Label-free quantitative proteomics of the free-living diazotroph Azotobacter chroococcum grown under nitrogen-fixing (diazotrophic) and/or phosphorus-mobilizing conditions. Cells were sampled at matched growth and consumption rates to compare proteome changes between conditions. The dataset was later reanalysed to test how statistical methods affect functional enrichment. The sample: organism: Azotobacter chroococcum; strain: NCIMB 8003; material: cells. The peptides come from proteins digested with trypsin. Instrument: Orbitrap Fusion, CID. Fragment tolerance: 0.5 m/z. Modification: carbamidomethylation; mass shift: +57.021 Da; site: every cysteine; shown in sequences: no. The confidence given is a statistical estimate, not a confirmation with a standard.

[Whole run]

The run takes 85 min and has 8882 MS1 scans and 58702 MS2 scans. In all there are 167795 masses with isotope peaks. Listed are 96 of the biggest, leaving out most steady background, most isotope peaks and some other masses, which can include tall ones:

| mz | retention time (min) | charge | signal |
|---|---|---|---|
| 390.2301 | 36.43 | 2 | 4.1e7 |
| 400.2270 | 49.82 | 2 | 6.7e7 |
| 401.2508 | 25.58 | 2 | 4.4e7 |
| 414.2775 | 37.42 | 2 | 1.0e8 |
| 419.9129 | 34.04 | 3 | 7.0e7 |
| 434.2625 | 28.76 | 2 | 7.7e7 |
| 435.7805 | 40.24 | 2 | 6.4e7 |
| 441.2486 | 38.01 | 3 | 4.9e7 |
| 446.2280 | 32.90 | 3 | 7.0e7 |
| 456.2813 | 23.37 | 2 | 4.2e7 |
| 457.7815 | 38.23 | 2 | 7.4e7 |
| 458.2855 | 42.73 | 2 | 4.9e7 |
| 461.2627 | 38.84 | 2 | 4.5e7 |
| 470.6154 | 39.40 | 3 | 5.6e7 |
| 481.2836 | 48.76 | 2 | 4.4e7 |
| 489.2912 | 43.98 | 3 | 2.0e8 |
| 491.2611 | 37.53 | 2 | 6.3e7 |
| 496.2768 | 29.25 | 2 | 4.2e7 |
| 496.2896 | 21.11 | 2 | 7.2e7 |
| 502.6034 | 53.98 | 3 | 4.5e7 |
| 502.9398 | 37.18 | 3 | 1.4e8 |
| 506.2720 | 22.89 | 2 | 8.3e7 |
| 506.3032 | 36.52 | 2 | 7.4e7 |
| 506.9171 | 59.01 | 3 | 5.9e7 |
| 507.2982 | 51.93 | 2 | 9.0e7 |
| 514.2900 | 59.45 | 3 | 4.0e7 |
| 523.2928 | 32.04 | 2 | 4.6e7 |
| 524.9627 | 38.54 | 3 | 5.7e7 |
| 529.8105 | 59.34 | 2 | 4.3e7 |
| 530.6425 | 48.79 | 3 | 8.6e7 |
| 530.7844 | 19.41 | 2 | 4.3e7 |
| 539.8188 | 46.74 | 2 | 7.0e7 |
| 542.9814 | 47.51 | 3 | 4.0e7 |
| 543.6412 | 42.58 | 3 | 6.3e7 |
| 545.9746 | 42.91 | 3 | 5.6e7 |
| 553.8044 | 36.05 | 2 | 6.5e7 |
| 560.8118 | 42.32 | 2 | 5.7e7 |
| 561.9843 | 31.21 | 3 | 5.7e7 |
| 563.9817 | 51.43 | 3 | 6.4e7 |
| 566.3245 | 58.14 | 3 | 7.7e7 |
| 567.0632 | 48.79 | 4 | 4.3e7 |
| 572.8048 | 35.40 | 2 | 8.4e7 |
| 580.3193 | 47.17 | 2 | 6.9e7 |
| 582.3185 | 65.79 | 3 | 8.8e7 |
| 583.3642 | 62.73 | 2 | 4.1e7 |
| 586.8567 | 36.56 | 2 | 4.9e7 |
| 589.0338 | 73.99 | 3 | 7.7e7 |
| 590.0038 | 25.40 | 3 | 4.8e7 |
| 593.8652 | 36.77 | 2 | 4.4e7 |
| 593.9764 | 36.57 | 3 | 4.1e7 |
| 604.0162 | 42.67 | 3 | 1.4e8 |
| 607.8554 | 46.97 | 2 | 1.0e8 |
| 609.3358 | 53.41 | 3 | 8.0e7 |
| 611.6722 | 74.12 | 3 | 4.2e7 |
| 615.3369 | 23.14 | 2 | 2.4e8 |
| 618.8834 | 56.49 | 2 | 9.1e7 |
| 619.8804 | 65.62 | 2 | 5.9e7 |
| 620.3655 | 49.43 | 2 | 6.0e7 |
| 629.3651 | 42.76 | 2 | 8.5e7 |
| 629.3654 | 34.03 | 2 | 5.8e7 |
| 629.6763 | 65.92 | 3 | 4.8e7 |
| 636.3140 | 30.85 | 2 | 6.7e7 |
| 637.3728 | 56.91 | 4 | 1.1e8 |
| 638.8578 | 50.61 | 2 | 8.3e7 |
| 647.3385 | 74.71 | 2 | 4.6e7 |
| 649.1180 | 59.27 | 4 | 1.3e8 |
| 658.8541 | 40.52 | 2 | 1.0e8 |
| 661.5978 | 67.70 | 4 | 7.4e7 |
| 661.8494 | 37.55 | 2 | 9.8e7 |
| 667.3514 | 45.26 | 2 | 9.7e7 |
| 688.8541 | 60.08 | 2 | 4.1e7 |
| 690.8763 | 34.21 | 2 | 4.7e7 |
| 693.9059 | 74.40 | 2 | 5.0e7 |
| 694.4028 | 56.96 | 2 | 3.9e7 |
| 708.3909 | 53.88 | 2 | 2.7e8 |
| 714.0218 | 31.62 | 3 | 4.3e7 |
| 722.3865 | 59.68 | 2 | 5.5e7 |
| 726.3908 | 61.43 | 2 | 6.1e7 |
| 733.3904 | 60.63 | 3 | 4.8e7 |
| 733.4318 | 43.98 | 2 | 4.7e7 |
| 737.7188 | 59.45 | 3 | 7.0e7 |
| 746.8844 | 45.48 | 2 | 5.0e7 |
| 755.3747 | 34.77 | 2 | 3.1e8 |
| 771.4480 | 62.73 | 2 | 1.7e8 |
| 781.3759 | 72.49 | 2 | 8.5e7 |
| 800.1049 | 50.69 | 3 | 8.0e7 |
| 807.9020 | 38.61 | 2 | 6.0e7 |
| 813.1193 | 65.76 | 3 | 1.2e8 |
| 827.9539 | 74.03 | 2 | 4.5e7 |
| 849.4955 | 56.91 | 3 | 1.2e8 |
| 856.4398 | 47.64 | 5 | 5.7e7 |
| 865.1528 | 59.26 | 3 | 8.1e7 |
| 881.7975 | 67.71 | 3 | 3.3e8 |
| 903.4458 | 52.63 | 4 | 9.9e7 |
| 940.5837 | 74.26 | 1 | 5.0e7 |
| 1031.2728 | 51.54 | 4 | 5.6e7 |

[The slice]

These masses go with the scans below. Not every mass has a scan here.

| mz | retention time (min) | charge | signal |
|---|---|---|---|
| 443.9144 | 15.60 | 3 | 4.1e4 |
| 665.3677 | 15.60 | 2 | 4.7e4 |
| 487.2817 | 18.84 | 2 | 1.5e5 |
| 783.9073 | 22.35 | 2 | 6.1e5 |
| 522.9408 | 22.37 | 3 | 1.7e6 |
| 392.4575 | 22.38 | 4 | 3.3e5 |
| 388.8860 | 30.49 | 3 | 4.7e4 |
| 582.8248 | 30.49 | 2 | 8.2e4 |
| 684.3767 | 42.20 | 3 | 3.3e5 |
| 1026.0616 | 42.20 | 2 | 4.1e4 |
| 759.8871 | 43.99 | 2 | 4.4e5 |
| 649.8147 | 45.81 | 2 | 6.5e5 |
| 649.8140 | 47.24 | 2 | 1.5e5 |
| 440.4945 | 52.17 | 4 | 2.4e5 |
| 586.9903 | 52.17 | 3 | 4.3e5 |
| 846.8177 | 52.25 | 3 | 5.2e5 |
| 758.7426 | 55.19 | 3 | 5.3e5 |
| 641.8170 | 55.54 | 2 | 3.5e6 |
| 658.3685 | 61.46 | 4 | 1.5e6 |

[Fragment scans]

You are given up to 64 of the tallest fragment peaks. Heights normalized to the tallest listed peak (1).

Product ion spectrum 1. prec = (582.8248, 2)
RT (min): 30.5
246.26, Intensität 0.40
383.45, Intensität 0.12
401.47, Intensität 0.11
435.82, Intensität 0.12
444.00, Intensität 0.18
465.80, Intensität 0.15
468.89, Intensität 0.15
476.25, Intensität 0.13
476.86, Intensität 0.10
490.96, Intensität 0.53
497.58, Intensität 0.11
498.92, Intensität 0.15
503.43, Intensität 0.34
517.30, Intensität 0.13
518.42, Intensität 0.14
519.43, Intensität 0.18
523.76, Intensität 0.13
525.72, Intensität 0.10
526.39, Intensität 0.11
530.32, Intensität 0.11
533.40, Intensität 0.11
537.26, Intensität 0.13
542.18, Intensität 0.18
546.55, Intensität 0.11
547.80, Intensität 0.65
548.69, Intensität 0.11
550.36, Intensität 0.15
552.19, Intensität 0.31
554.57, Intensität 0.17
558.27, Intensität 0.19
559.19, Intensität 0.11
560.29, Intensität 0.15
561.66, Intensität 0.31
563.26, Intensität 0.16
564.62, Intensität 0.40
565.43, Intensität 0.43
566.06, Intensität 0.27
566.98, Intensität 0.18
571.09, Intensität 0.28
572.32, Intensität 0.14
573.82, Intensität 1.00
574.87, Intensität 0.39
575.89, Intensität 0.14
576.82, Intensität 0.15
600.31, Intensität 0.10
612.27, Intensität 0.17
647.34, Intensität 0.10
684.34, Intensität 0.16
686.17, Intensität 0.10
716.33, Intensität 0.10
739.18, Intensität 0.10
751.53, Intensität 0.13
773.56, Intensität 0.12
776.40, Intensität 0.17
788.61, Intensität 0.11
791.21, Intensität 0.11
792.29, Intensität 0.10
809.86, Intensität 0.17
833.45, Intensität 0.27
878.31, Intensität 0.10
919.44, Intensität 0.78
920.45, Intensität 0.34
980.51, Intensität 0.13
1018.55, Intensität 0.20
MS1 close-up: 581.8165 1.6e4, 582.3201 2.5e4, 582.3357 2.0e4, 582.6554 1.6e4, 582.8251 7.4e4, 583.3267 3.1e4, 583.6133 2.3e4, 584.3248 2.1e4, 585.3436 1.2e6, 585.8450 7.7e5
Peak annotations: p-H2O²⁺ at 573.82; b9 at 919.44; y10²⁺ at 547.80; y9²⁺ at 490.96; y2 at 246.26; b9 isotope at 920.45; y8 at 833.45; b10 at 1018.55; y5 at 519.43; y7 at 776.40; b5 at 518.42; y9 at 980.51; y6 at 647.34
Suggested sequence: AIFGEKASDVK, secure, 99%

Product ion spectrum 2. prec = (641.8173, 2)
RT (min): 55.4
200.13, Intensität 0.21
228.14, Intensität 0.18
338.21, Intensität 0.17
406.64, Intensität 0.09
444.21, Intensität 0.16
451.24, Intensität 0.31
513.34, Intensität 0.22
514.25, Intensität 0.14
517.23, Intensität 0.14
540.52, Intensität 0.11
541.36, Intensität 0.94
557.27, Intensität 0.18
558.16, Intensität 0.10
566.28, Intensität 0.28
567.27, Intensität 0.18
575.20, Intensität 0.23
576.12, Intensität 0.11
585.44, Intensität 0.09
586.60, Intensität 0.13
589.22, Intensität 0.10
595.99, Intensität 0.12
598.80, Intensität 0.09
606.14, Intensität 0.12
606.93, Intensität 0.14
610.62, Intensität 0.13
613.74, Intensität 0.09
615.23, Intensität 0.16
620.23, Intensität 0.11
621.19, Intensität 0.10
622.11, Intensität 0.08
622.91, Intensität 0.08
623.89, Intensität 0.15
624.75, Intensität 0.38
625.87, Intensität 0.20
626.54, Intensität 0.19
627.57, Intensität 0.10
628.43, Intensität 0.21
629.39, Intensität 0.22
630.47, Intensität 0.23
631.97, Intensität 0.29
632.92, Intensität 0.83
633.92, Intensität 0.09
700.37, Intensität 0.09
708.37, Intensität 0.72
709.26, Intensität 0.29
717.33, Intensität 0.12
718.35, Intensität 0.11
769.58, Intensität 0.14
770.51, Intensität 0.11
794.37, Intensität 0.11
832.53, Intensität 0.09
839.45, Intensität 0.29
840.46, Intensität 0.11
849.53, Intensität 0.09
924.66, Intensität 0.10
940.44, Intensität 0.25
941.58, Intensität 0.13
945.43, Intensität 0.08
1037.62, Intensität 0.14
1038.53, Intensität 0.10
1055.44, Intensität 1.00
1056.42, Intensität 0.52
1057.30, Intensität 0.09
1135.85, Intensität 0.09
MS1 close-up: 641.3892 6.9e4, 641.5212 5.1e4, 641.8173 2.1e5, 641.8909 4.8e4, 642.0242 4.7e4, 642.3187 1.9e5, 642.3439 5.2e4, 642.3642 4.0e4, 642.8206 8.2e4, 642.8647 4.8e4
Peak annotations: y9 at 1055.44; p-H2O²⁺ at 632.92; y6 at 708.37; y9 isotope at 1056.42; y3 at 451.24; y6 isotope at 709.26; y7 at 839.45; y4 at 566.28; y8 at 940.44; b5 at 575.20; a2 at 200.13; b2 at 228.14; b5-H2O at 557.27; y2 at 338.21; b4 at 444.21; y8 isotope at 941.58; b7 at 717.33; b5 isotope at 576.12; y7 isotope at 840.46; b7-NH3 at 700.37; b9 at 945.43
Suggested sequence: NIDTMAADIYR, secure, 99%

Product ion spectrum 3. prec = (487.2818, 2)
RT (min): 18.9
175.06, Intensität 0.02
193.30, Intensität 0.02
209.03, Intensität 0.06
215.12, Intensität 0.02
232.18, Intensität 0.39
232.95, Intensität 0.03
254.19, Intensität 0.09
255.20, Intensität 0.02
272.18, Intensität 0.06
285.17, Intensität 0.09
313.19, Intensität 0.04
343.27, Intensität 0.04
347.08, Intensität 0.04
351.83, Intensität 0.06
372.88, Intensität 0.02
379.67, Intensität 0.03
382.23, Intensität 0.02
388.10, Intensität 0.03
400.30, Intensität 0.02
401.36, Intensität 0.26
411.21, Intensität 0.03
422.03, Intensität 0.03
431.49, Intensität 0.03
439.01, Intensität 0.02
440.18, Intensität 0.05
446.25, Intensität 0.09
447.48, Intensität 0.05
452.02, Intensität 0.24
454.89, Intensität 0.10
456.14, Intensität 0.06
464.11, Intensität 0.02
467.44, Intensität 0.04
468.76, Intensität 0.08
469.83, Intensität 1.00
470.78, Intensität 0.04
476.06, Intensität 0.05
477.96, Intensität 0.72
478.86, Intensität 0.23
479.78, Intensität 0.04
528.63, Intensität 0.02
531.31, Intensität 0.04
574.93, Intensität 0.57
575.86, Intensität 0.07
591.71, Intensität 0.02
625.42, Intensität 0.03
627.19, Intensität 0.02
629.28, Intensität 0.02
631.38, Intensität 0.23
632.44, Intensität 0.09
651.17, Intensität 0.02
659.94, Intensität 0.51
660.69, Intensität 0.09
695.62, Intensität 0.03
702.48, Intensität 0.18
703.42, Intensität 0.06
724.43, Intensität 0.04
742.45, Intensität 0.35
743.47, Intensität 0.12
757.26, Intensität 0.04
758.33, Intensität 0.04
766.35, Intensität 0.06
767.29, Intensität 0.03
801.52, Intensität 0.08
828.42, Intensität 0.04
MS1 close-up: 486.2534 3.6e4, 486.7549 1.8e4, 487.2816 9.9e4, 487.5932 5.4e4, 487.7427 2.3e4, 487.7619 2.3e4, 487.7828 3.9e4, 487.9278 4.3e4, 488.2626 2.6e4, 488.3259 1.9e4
Peak annotations: p-H2O²⁺ at 477.96; y2 at 232.18; b8 at 742.45; y8²⁺ at 401.36; y9²⁺ at 452.02; y6 at 631.38; y7 at 702.48; b8 isotope at 743.47; b3-H2O at 254.19; y6 isotope at 632.44; y4 at 446.25; y8 at 801.52; y7 isotope at 703.42; b3 at 272.18; b4 at 343.27; b8-H2O at 724.43; b5-H2O at 382.23; y2-NH3 at 215.12; y1 at 175.06; b5 at 400.30
Suggested sequence: ATVAGKVDGR, secure, 99%

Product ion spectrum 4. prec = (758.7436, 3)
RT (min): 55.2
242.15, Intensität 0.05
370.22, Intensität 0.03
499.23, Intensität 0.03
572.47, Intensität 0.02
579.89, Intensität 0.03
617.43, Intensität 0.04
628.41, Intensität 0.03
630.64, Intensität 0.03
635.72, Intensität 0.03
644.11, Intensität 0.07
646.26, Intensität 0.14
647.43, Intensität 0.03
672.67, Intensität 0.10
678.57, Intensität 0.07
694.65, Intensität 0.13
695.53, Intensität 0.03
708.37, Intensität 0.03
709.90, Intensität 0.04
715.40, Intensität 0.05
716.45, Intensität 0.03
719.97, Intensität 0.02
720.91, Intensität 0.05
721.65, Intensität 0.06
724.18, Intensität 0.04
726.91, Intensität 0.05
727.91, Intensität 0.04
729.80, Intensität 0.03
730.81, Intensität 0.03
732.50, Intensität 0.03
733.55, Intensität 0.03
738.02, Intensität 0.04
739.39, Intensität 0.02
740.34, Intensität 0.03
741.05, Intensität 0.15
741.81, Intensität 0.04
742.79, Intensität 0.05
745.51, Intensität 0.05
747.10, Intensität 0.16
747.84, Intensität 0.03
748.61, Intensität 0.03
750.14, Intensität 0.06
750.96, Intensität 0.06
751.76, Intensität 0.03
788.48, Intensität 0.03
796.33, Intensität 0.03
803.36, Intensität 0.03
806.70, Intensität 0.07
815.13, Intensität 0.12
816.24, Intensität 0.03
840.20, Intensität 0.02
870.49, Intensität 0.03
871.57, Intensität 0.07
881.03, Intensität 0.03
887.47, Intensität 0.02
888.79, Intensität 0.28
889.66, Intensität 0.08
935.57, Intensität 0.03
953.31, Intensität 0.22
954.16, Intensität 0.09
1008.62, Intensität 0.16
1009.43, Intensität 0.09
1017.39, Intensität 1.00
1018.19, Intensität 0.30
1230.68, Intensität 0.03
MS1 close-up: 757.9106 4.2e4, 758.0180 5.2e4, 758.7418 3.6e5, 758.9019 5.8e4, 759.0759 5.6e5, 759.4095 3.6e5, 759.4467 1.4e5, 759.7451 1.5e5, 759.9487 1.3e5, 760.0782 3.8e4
Peak annotations: y18²⁺ at 1017.39; y16²⁺ at 888.79; y17²⁺ at 953.31; b5 at 646.26; y13²⁺ at 694.65; y15²⁺ at 815.13; b2 at 242.15; y6 at 617.43; y11²⁺ at 579.89; b3 at 370.22; y8 at 803.36; b5 isotope at 647.43; y7 at 732.50; b7-NH3 at 870.49; b4 at 499.23; b5-H2O at 628.41; b7 at 887.47
Suggested sequence: LQQEFQLTQQQVADAVGKSR, secure, 99%

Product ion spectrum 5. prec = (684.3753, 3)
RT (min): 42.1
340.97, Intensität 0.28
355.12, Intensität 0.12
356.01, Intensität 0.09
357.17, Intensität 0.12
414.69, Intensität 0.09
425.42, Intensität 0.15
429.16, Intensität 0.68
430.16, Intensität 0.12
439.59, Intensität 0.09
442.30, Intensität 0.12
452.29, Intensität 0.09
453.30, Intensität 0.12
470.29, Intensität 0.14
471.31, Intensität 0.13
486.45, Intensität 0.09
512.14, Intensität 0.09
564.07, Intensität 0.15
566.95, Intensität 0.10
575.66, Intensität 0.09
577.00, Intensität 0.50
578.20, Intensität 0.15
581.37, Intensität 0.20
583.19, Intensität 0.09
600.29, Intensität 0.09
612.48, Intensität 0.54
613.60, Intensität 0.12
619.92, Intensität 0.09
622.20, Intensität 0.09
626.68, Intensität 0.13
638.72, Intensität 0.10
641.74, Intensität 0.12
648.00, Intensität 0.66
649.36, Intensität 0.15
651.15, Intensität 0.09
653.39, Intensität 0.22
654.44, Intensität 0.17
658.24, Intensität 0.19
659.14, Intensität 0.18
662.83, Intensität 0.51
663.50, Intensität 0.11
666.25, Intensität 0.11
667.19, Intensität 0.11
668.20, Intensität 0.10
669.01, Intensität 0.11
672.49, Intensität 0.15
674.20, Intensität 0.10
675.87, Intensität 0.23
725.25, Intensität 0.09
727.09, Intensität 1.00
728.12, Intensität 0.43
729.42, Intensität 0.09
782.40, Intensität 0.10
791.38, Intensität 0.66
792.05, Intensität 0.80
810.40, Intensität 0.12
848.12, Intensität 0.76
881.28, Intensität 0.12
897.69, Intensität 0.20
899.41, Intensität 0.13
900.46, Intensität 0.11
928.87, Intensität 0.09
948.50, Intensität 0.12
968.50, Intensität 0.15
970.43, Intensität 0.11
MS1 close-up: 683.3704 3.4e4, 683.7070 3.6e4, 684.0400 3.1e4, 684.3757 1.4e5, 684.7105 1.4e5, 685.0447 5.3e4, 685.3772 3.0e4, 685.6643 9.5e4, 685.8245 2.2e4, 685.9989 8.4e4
Peak annotations: y17²⁺ at 727.09; y19²⁺ at 848.12; y15²⁺ at 648.00; y18²⁺ at 791.38; y14²⁺ at 612.48; b15²⁺ at 662.83; y13²⁺ at 577.00; b6-H2O at 581.37; b5 at 470.29; b10 at 899.41; b4 at 357.17; b9-H2O at 810.40; b5-H2O at 452.29
Suggested sequence: VGSILESAAAPAAGKPAAEGGAR, probable, 90%

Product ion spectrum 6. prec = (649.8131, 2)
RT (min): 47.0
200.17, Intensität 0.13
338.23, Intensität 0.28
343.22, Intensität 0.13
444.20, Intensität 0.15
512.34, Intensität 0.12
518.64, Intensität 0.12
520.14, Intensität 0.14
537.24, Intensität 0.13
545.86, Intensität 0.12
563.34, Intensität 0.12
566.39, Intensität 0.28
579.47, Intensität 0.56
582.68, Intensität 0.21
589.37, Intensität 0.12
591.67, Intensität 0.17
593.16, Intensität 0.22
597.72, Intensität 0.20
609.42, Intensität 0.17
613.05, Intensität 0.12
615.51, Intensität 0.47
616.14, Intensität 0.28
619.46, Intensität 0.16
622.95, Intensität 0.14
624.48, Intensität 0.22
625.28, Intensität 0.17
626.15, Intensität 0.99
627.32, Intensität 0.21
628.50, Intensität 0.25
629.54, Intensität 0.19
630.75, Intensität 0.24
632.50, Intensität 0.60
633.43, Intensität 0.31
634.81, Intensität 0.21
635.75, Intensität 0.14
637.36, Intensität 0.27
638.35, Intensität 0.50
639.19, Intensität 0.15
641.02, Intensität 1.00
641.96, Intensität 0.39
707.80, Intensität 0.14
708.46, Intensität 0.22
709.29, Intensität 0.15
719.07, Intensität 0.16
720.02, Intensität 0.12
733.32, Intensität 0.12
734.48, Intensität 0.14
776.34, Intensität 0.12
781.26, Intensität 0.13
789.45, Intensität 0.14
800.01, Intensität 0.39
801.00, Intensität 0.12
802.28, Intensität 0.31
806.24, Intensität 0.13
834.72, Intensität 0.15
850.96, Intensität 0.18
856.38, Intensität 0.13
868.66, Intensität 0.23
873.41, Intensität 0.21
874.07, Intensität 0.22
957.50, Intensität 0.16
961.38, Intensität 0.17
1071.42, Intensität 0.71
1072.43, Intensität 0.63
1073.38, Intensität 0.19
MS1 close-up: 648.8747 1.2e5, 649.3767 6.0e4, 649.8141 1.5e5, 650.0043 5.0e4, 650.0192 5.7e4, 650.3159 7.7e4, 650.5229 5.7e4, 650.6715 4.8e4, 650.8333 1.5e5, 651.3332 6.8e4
Relative to scan 2, this peptide measures about 15.99 Da heavier. Shared peaks include that scan's b4, y2, y4 and y6. Shifted by that mass: scan 2's b7 to 733.32, b9 to 961.38, y9 to 1071.42.
Peak annotations: p-H2O²⁺ at 641.02; y9 at 1071.42; y2 at 338.23; y4 at 566.39; y5 at 637.36; y6 at 708.46; b9 at 961.38; b4 at 444.20; a2 at 200.17; b3 at 343.22; a5 at 563.34; b7 at 733.32
Suggested sequence: NIDTM[Oxidation]AADIYR, secure, 99%

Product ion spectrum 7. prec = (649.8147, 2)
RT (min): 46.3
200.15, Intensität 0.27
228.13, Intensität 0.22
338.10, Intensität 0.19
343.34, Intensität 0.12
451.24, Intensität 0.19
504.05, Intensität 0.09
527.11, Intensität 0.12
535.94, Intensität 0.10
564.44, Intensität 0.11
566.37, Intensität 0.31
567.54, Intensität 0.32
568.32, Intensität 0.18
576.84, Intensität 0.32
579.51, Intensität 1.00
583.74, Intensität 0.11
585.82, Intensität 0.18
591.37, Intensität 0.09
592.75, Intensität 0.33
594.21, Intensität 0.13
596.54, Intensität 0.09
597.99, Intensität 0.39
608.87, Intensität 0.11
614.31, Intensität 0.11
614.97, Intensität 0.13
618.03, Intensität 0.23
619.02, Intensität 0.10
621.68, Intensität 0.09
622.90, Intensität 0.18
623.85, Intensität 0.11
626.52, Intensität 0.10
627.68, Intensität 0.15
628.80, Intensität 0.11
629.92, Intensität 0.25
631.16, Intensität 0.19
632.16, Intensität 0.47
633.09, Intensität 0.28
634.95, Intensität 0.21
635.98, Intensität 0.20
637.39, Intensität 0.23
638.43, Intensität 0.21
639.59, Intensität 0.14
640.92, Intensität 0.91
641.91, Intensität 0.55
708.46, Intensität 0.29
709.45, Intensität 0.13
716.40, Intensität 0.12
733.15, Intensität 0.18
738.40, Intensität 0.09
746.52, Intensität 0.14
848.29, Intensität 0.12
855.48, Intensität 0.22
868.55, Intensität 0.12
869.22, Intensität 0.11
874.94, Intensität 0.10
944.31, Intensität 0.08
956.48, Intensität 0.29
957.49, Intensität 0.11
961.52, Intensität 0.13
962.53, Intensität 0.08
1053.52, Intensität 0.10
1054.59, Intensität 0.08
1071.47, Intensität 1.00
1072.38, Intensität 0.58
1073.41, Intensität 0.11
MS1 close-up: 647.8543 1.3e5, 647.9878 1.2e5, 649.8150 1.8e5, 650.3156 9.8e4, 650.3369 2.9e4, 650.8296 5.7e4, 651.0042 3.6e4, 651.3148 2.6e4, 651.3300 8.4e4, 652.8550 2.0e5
The same precursor as scan 6. Shared peaks include scan 6's b3, b9, y2, y4, y5, y6 and y9.
Peak annotations: y9 at 1071.47; p-H2O²⁺ at 640.92; y9 isotope at 1072.38; y10²⁺ at 592.75; y4 at 566.37; y6 at 708.46; y8 at 956.48; a2 at 200.15; y5 at 637.39; y7 at 855.48; b2 at 228.13; y2 at 338.10; y3 at 451.24; b9 at 961.52; y6 isotope at 709.45; b3 at 343.34; b7-NH3 at 716.40; y8 isotope at 957.49; y9-H2O at 1053.52; b5 at 591.37; y9-H2O isotope at 1054.59; b9 isotope at 962.53
Suggested sequence: NIDTM[Oxidation]AADIYR, secure, 99%

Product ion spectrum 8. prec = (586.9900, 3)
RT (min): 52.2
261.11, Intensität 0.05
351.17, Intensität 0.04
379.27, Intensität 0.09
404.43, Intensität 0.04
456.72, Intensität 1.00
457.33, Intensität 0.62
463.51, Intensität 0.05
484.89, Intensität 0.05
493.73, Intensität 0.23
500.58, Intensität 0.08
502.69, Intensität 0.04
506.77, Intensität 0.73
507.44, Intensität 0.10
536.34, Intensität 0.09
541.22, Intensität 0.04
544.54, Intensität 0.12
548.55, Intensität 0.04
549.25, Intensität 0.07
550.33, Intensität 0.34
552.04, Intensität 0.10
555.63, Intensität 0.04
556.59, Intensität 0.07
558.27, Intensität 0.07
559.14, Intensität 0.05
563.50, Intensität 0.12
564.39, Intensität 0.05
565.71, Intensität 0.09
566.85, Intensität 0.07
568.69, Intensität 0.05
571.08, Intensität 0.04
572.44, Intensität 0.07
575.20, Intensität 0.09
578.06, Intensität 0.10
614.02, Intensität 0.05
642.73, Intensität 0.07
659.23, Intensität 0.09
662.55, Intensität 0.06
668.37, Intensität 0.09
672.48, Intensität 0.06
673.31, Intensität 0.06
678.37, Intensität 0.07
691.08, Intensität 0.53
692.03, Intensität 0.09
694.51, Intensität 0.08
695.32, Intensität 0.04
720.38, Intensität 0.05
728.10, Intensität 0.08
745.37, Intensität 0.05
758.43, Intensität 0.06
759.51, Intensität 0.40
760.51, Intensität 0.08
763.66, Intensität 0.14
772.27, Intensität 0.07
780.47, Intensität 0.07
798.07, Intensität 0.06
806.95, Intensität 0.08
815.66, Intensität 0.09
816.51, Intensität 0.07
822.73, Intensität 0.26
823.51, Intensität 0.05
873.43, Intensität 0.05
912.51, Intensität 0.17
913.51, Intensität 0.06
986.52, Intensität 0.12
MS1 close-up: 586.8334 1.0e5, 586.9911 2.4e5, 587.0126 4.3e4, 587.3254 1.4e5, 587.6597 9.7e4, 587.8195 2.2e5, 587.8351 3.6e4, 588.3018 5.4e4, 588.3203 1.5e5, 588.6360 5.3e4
Peak annotations: y14³⁺ at 506.77; y13²⁺ at 691.08; y14²⁺ at 759.51; b15²⁺ at 763.66; y15³⁺ at 544.54; y16³⁺ at 563.50; b4 at 379.27; b16²⁺ or y15-H2O²⁺ at 806.95; b10²⁺ at 500.58; b14²⁺ at 728.10; b13²⁺ at 678.37; y12²⁺ at 662.55; y8 at 873.43; b12²⁺ at 614.02
Suggested sequence: AGIHGFTMALAREVASK, secure, 99%

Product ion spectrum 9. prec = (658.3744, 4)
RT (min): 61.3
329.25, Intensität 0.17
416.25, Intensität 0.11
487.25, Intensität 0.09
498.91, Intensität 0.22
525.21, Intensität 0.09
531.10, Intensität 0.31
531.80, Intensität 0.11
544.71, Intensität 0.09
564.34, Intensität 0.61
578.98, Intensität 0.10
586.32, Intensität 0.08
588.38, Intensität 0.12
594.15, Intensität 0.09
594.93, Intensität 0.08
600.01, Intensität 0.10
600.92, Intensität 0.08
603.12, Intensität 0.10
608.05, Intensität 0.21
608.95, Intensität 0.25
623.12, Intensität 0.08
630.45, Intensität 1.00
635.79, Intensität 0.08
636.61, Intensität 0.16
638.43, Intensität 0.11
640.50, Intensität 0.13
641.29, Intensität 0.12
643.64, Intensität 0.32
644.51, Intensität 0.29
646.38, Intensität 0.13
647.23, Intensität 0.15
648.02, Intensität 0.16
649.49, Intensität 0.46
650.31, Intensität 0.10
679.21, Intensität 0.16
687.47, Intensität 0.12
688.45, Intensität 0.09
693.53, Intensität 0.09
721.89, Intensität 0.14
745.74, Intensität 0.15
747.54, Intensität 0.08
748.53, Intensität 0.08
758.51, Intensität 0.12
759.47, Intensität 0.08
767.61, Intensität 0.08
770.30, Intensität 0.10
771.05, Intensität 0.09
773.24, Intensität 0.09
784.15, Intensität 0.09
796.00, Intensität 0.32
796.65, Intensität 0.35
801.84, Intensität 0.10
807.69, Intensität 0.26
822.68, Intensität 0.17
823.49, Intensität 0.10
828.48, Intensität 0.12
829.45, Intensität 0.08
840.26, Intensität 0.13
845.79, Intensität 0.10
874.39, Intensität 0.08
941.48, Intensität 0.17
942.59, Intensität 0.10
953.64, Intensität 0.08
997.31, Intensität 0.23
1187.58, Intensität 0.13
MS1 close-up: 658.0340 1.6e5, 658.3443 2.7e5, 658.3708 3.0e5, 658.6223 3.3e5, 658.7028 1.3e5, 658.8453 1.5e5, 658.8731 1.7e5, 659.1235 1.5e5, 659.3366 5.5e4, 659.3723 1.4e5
Peak annotations: y15³⁺ at 564.34; y11²⁺ at 643.64; y14²⁺ at 796.00; y14³⁺ at 531.10; y23³⁺ at 807.69; y18²⁺ at 997.31; y13³⁺ at 498.91; b10 at 941.48; y12²⁺ at 679.21; b15²⁺ or y20³⁺ at 721.89; b7 at 638.43; b10 isotope at 942.59; y15²⁺ at 845.79; b6 at 525.21; y13²⁺ at 747.54; y17²⁺ at 953.64
Suggested sequence: LPADAGISTDVPHAPVRDQFVLLAK, secure, 99%

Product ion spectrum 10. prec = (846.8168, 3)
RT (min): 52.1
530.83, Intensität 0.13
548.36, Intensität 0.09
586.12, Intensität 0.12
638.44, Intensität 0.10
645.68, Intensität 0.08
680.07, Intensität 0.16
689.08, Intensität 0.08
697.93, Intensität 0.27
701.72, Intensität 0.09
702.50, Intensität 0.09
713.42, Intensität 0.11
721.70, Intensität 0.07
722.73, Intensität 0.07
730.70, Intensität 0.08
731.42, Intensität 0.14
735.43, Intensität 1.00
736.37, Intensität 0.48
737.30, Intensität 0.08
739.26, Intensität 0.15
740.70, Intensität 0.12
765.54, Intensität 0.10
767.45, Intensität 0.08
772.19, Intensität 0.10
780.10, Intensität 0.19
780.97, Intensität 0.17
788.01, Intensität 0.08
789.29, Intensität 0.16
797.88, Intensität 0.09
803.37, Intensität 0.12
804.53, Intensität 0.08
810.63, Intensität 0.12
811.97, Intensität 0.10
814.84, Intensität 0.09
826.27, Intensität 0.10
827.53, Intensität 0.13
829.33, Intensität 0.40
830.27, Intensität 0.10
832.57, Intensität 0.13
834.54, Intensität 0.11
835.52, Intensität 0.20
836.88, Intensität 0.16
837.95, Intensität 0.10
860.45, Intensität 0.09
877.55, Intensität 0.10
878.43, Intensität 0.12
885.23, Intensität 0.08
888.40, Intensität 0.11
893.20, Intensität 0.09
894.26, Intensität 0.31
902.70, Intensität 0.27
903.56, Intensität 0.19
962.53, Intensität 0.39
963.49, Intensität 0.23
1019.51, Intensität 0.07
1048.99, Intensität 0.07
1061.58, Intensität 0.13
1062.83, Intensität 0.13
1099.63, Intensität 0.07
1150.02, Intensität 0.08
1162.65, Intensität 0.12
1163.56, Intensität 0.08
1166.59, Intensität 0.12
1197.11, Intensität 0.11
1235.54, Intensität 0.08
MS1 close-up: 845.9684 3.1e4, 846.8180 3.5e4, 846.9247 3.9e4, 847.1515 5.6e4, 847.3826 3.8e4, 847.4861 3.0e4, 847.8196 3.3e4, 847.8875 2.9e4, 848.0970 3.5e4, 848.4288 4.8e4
Peak annotations: y6 at 735.43; y6 isotope at 736.37; y8 at 962.53; b17²⁺ at 902.70; y8 isotope at 963.49; b15²⁺ at 789.29; y13²⁺ at 731.42; y9 at 1061.58; y10 at 1162.65; b8 at 877.55; y5 at 638.44; b13²⁺ at 689.08; y10 isotope at 1163.56; y11²⁺ at 645.68; y20²⁺ at 1099.63
Suggested sequence: QLVSHKAITVNGQTVNIPSYQIK, secure, 99%

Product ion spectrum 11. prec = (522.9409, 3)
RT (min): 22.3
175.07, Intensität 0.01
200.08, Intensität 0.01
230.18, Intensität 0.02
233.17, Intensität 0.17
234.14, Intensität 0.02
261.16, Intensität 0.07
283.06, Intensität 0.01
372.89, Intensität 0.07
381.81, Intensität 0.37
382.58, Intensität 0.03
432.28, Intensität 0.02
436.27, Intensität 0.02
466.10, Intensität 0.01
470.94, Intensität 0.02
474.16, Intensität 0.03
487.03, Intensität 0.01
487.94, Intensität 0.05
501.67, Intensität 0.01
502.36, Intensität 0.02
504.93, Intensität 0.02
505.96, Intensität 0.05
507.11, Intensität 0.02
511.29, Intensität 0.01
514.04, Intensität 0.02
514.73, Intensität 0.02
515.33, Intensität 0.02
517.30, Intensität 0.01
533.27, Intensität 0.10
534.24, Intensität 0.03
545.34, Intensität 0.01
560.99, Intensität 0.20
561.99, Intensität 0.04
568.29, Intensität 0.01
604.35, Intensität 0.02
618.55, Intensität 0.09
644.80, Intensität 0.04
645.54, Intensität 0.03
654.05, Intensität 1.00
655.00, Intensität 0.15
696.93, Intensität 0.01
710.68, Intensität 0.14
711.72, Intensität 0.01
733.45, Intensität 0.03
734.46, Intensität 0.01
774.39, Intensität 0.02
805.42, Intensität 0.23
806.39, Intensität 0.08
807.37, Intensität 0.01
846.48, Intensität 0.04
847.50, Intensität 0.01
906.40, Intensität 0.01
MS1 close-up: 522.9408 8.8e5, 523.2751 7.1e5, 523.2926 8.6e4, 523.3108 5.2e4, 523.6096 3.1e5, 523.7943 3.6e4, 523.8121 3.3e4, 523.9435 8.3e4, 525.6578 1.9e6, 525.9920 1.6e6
Peak annotations: y11²⁺ at 654.05; y6²⁺ at 381.81; b7 at 805.42; y9²⁺ at 560.99; a2 at 233.17; y12²⁺ at 710.68; y4 at 533.27; y10²⁺ at 618.55; b7 isotope at 806.39; b2 at 261.16; y6-H2O²⁺ at 372.89; y11-H2O²⁺ at 644.80; y12³⁺ at 474.16
Suggested sequence: FLADSRDTKTQER, secure, 99%

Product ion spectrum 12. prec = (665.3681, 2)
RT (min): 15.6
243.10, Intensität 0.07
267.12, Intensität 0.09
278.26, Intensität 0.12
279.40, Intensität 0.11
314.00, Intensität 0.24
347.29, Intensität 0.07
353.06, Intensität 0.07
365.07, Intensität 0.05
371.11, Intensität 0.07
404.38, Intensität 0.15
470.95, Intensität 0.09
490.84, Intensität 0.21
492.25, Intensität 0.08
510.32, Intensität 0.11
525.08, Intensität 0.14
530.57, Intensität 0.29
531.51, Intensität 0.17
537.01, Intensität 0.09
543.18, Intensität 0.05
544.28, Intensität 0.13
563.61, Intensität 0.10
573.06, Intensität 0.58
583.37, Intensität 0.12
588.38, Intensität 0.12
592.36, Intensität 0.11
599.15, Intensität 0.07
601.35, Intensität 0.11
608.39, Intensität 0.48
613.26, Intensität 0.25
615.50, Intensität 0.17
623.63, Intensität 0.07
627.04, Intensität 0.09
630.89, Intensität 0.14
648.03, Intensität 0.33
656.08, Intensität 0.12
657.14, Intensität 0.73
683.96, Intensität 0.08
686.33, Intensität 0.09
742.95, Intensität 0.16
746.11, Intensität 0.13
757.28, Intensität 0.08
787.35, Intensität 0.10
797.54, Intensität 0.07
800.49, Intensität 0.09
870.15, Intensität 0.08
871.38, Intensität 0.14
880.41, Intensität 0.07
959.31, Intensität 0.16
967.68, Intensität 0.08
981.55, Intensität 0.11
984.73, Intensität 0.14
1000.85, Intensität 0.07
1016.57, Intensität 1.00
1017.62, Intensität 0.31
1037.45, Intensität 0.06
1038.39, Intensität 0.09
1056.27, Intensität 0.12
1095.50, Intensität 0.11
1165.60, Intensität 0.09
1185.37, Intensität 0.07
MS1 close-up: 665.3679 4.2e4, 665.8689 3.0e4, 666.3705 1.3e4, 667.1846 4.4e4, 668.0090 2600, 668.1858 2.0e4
Peak annotations: y10 at 1016.57; y11²⁺ at 573.06; y12²⁺ at 608.39; y10 isotope at 1017.62; y5 at 530.57; b3 at 314.00; y9 at 959.31; b9 at 871.38; y7 at 787.35; b8 at 800.49; b12-H2O at 1165.60; b4 at 371.11; b4-H2O at 353.06; b11-H2O at 1037.45; b6 at 543.18
Suggested sequence: NAKGGDKEALAQK, secure, 98%

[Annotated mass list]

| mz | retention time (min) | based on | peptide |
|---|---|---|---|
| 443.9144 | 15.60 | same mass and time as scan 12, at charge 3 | NAKGGDKEALAQK |
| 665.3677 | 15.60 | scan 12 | NAKGGDKEALAQK |
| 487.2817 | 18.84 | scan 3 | ATVAGKVDGR |
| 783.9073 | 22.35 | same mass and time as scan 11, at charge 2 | FLADSRDTKTQER |
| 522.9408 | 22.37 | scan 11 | FLADSRDTKTQER |
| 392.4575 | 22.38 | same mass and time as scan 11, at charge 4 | FLADSRDTKTQER |
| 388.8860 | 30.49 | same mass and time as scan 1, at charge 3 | AIFGEKASDVK |
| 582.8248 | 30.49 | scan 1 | AIFGEKASDVK |
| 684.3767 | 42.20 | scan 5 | VGSILESAAAPAAGKPAAEGGAR |
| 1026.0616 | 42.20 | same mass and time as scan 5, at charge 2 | VGSILESAAAPAAGKPAAEGGAR |
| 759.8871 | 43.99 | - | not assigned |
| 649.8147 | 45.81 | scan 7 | NIDTM[Oxidation]AADIYR |
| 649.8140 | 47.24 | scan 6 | NIDTM[Oxidation]AADIYR |
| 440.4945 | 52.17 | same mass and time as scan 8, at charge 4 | AGIHGFTMALAREVASK |
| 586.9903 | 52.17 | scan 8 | AGIHGFTMALAREVASK |
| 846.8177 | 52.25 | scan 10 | QLVSHKAITVNGQTVNIPSYQIK |
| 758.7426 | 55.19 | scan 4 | LQQEFQLTQQQVADAVGKSR |
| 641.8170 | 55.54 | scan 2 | NIDTMAADIYR |
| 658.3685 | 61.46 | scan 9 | LPADAGISTDVPHAPVRDQFVLLAK |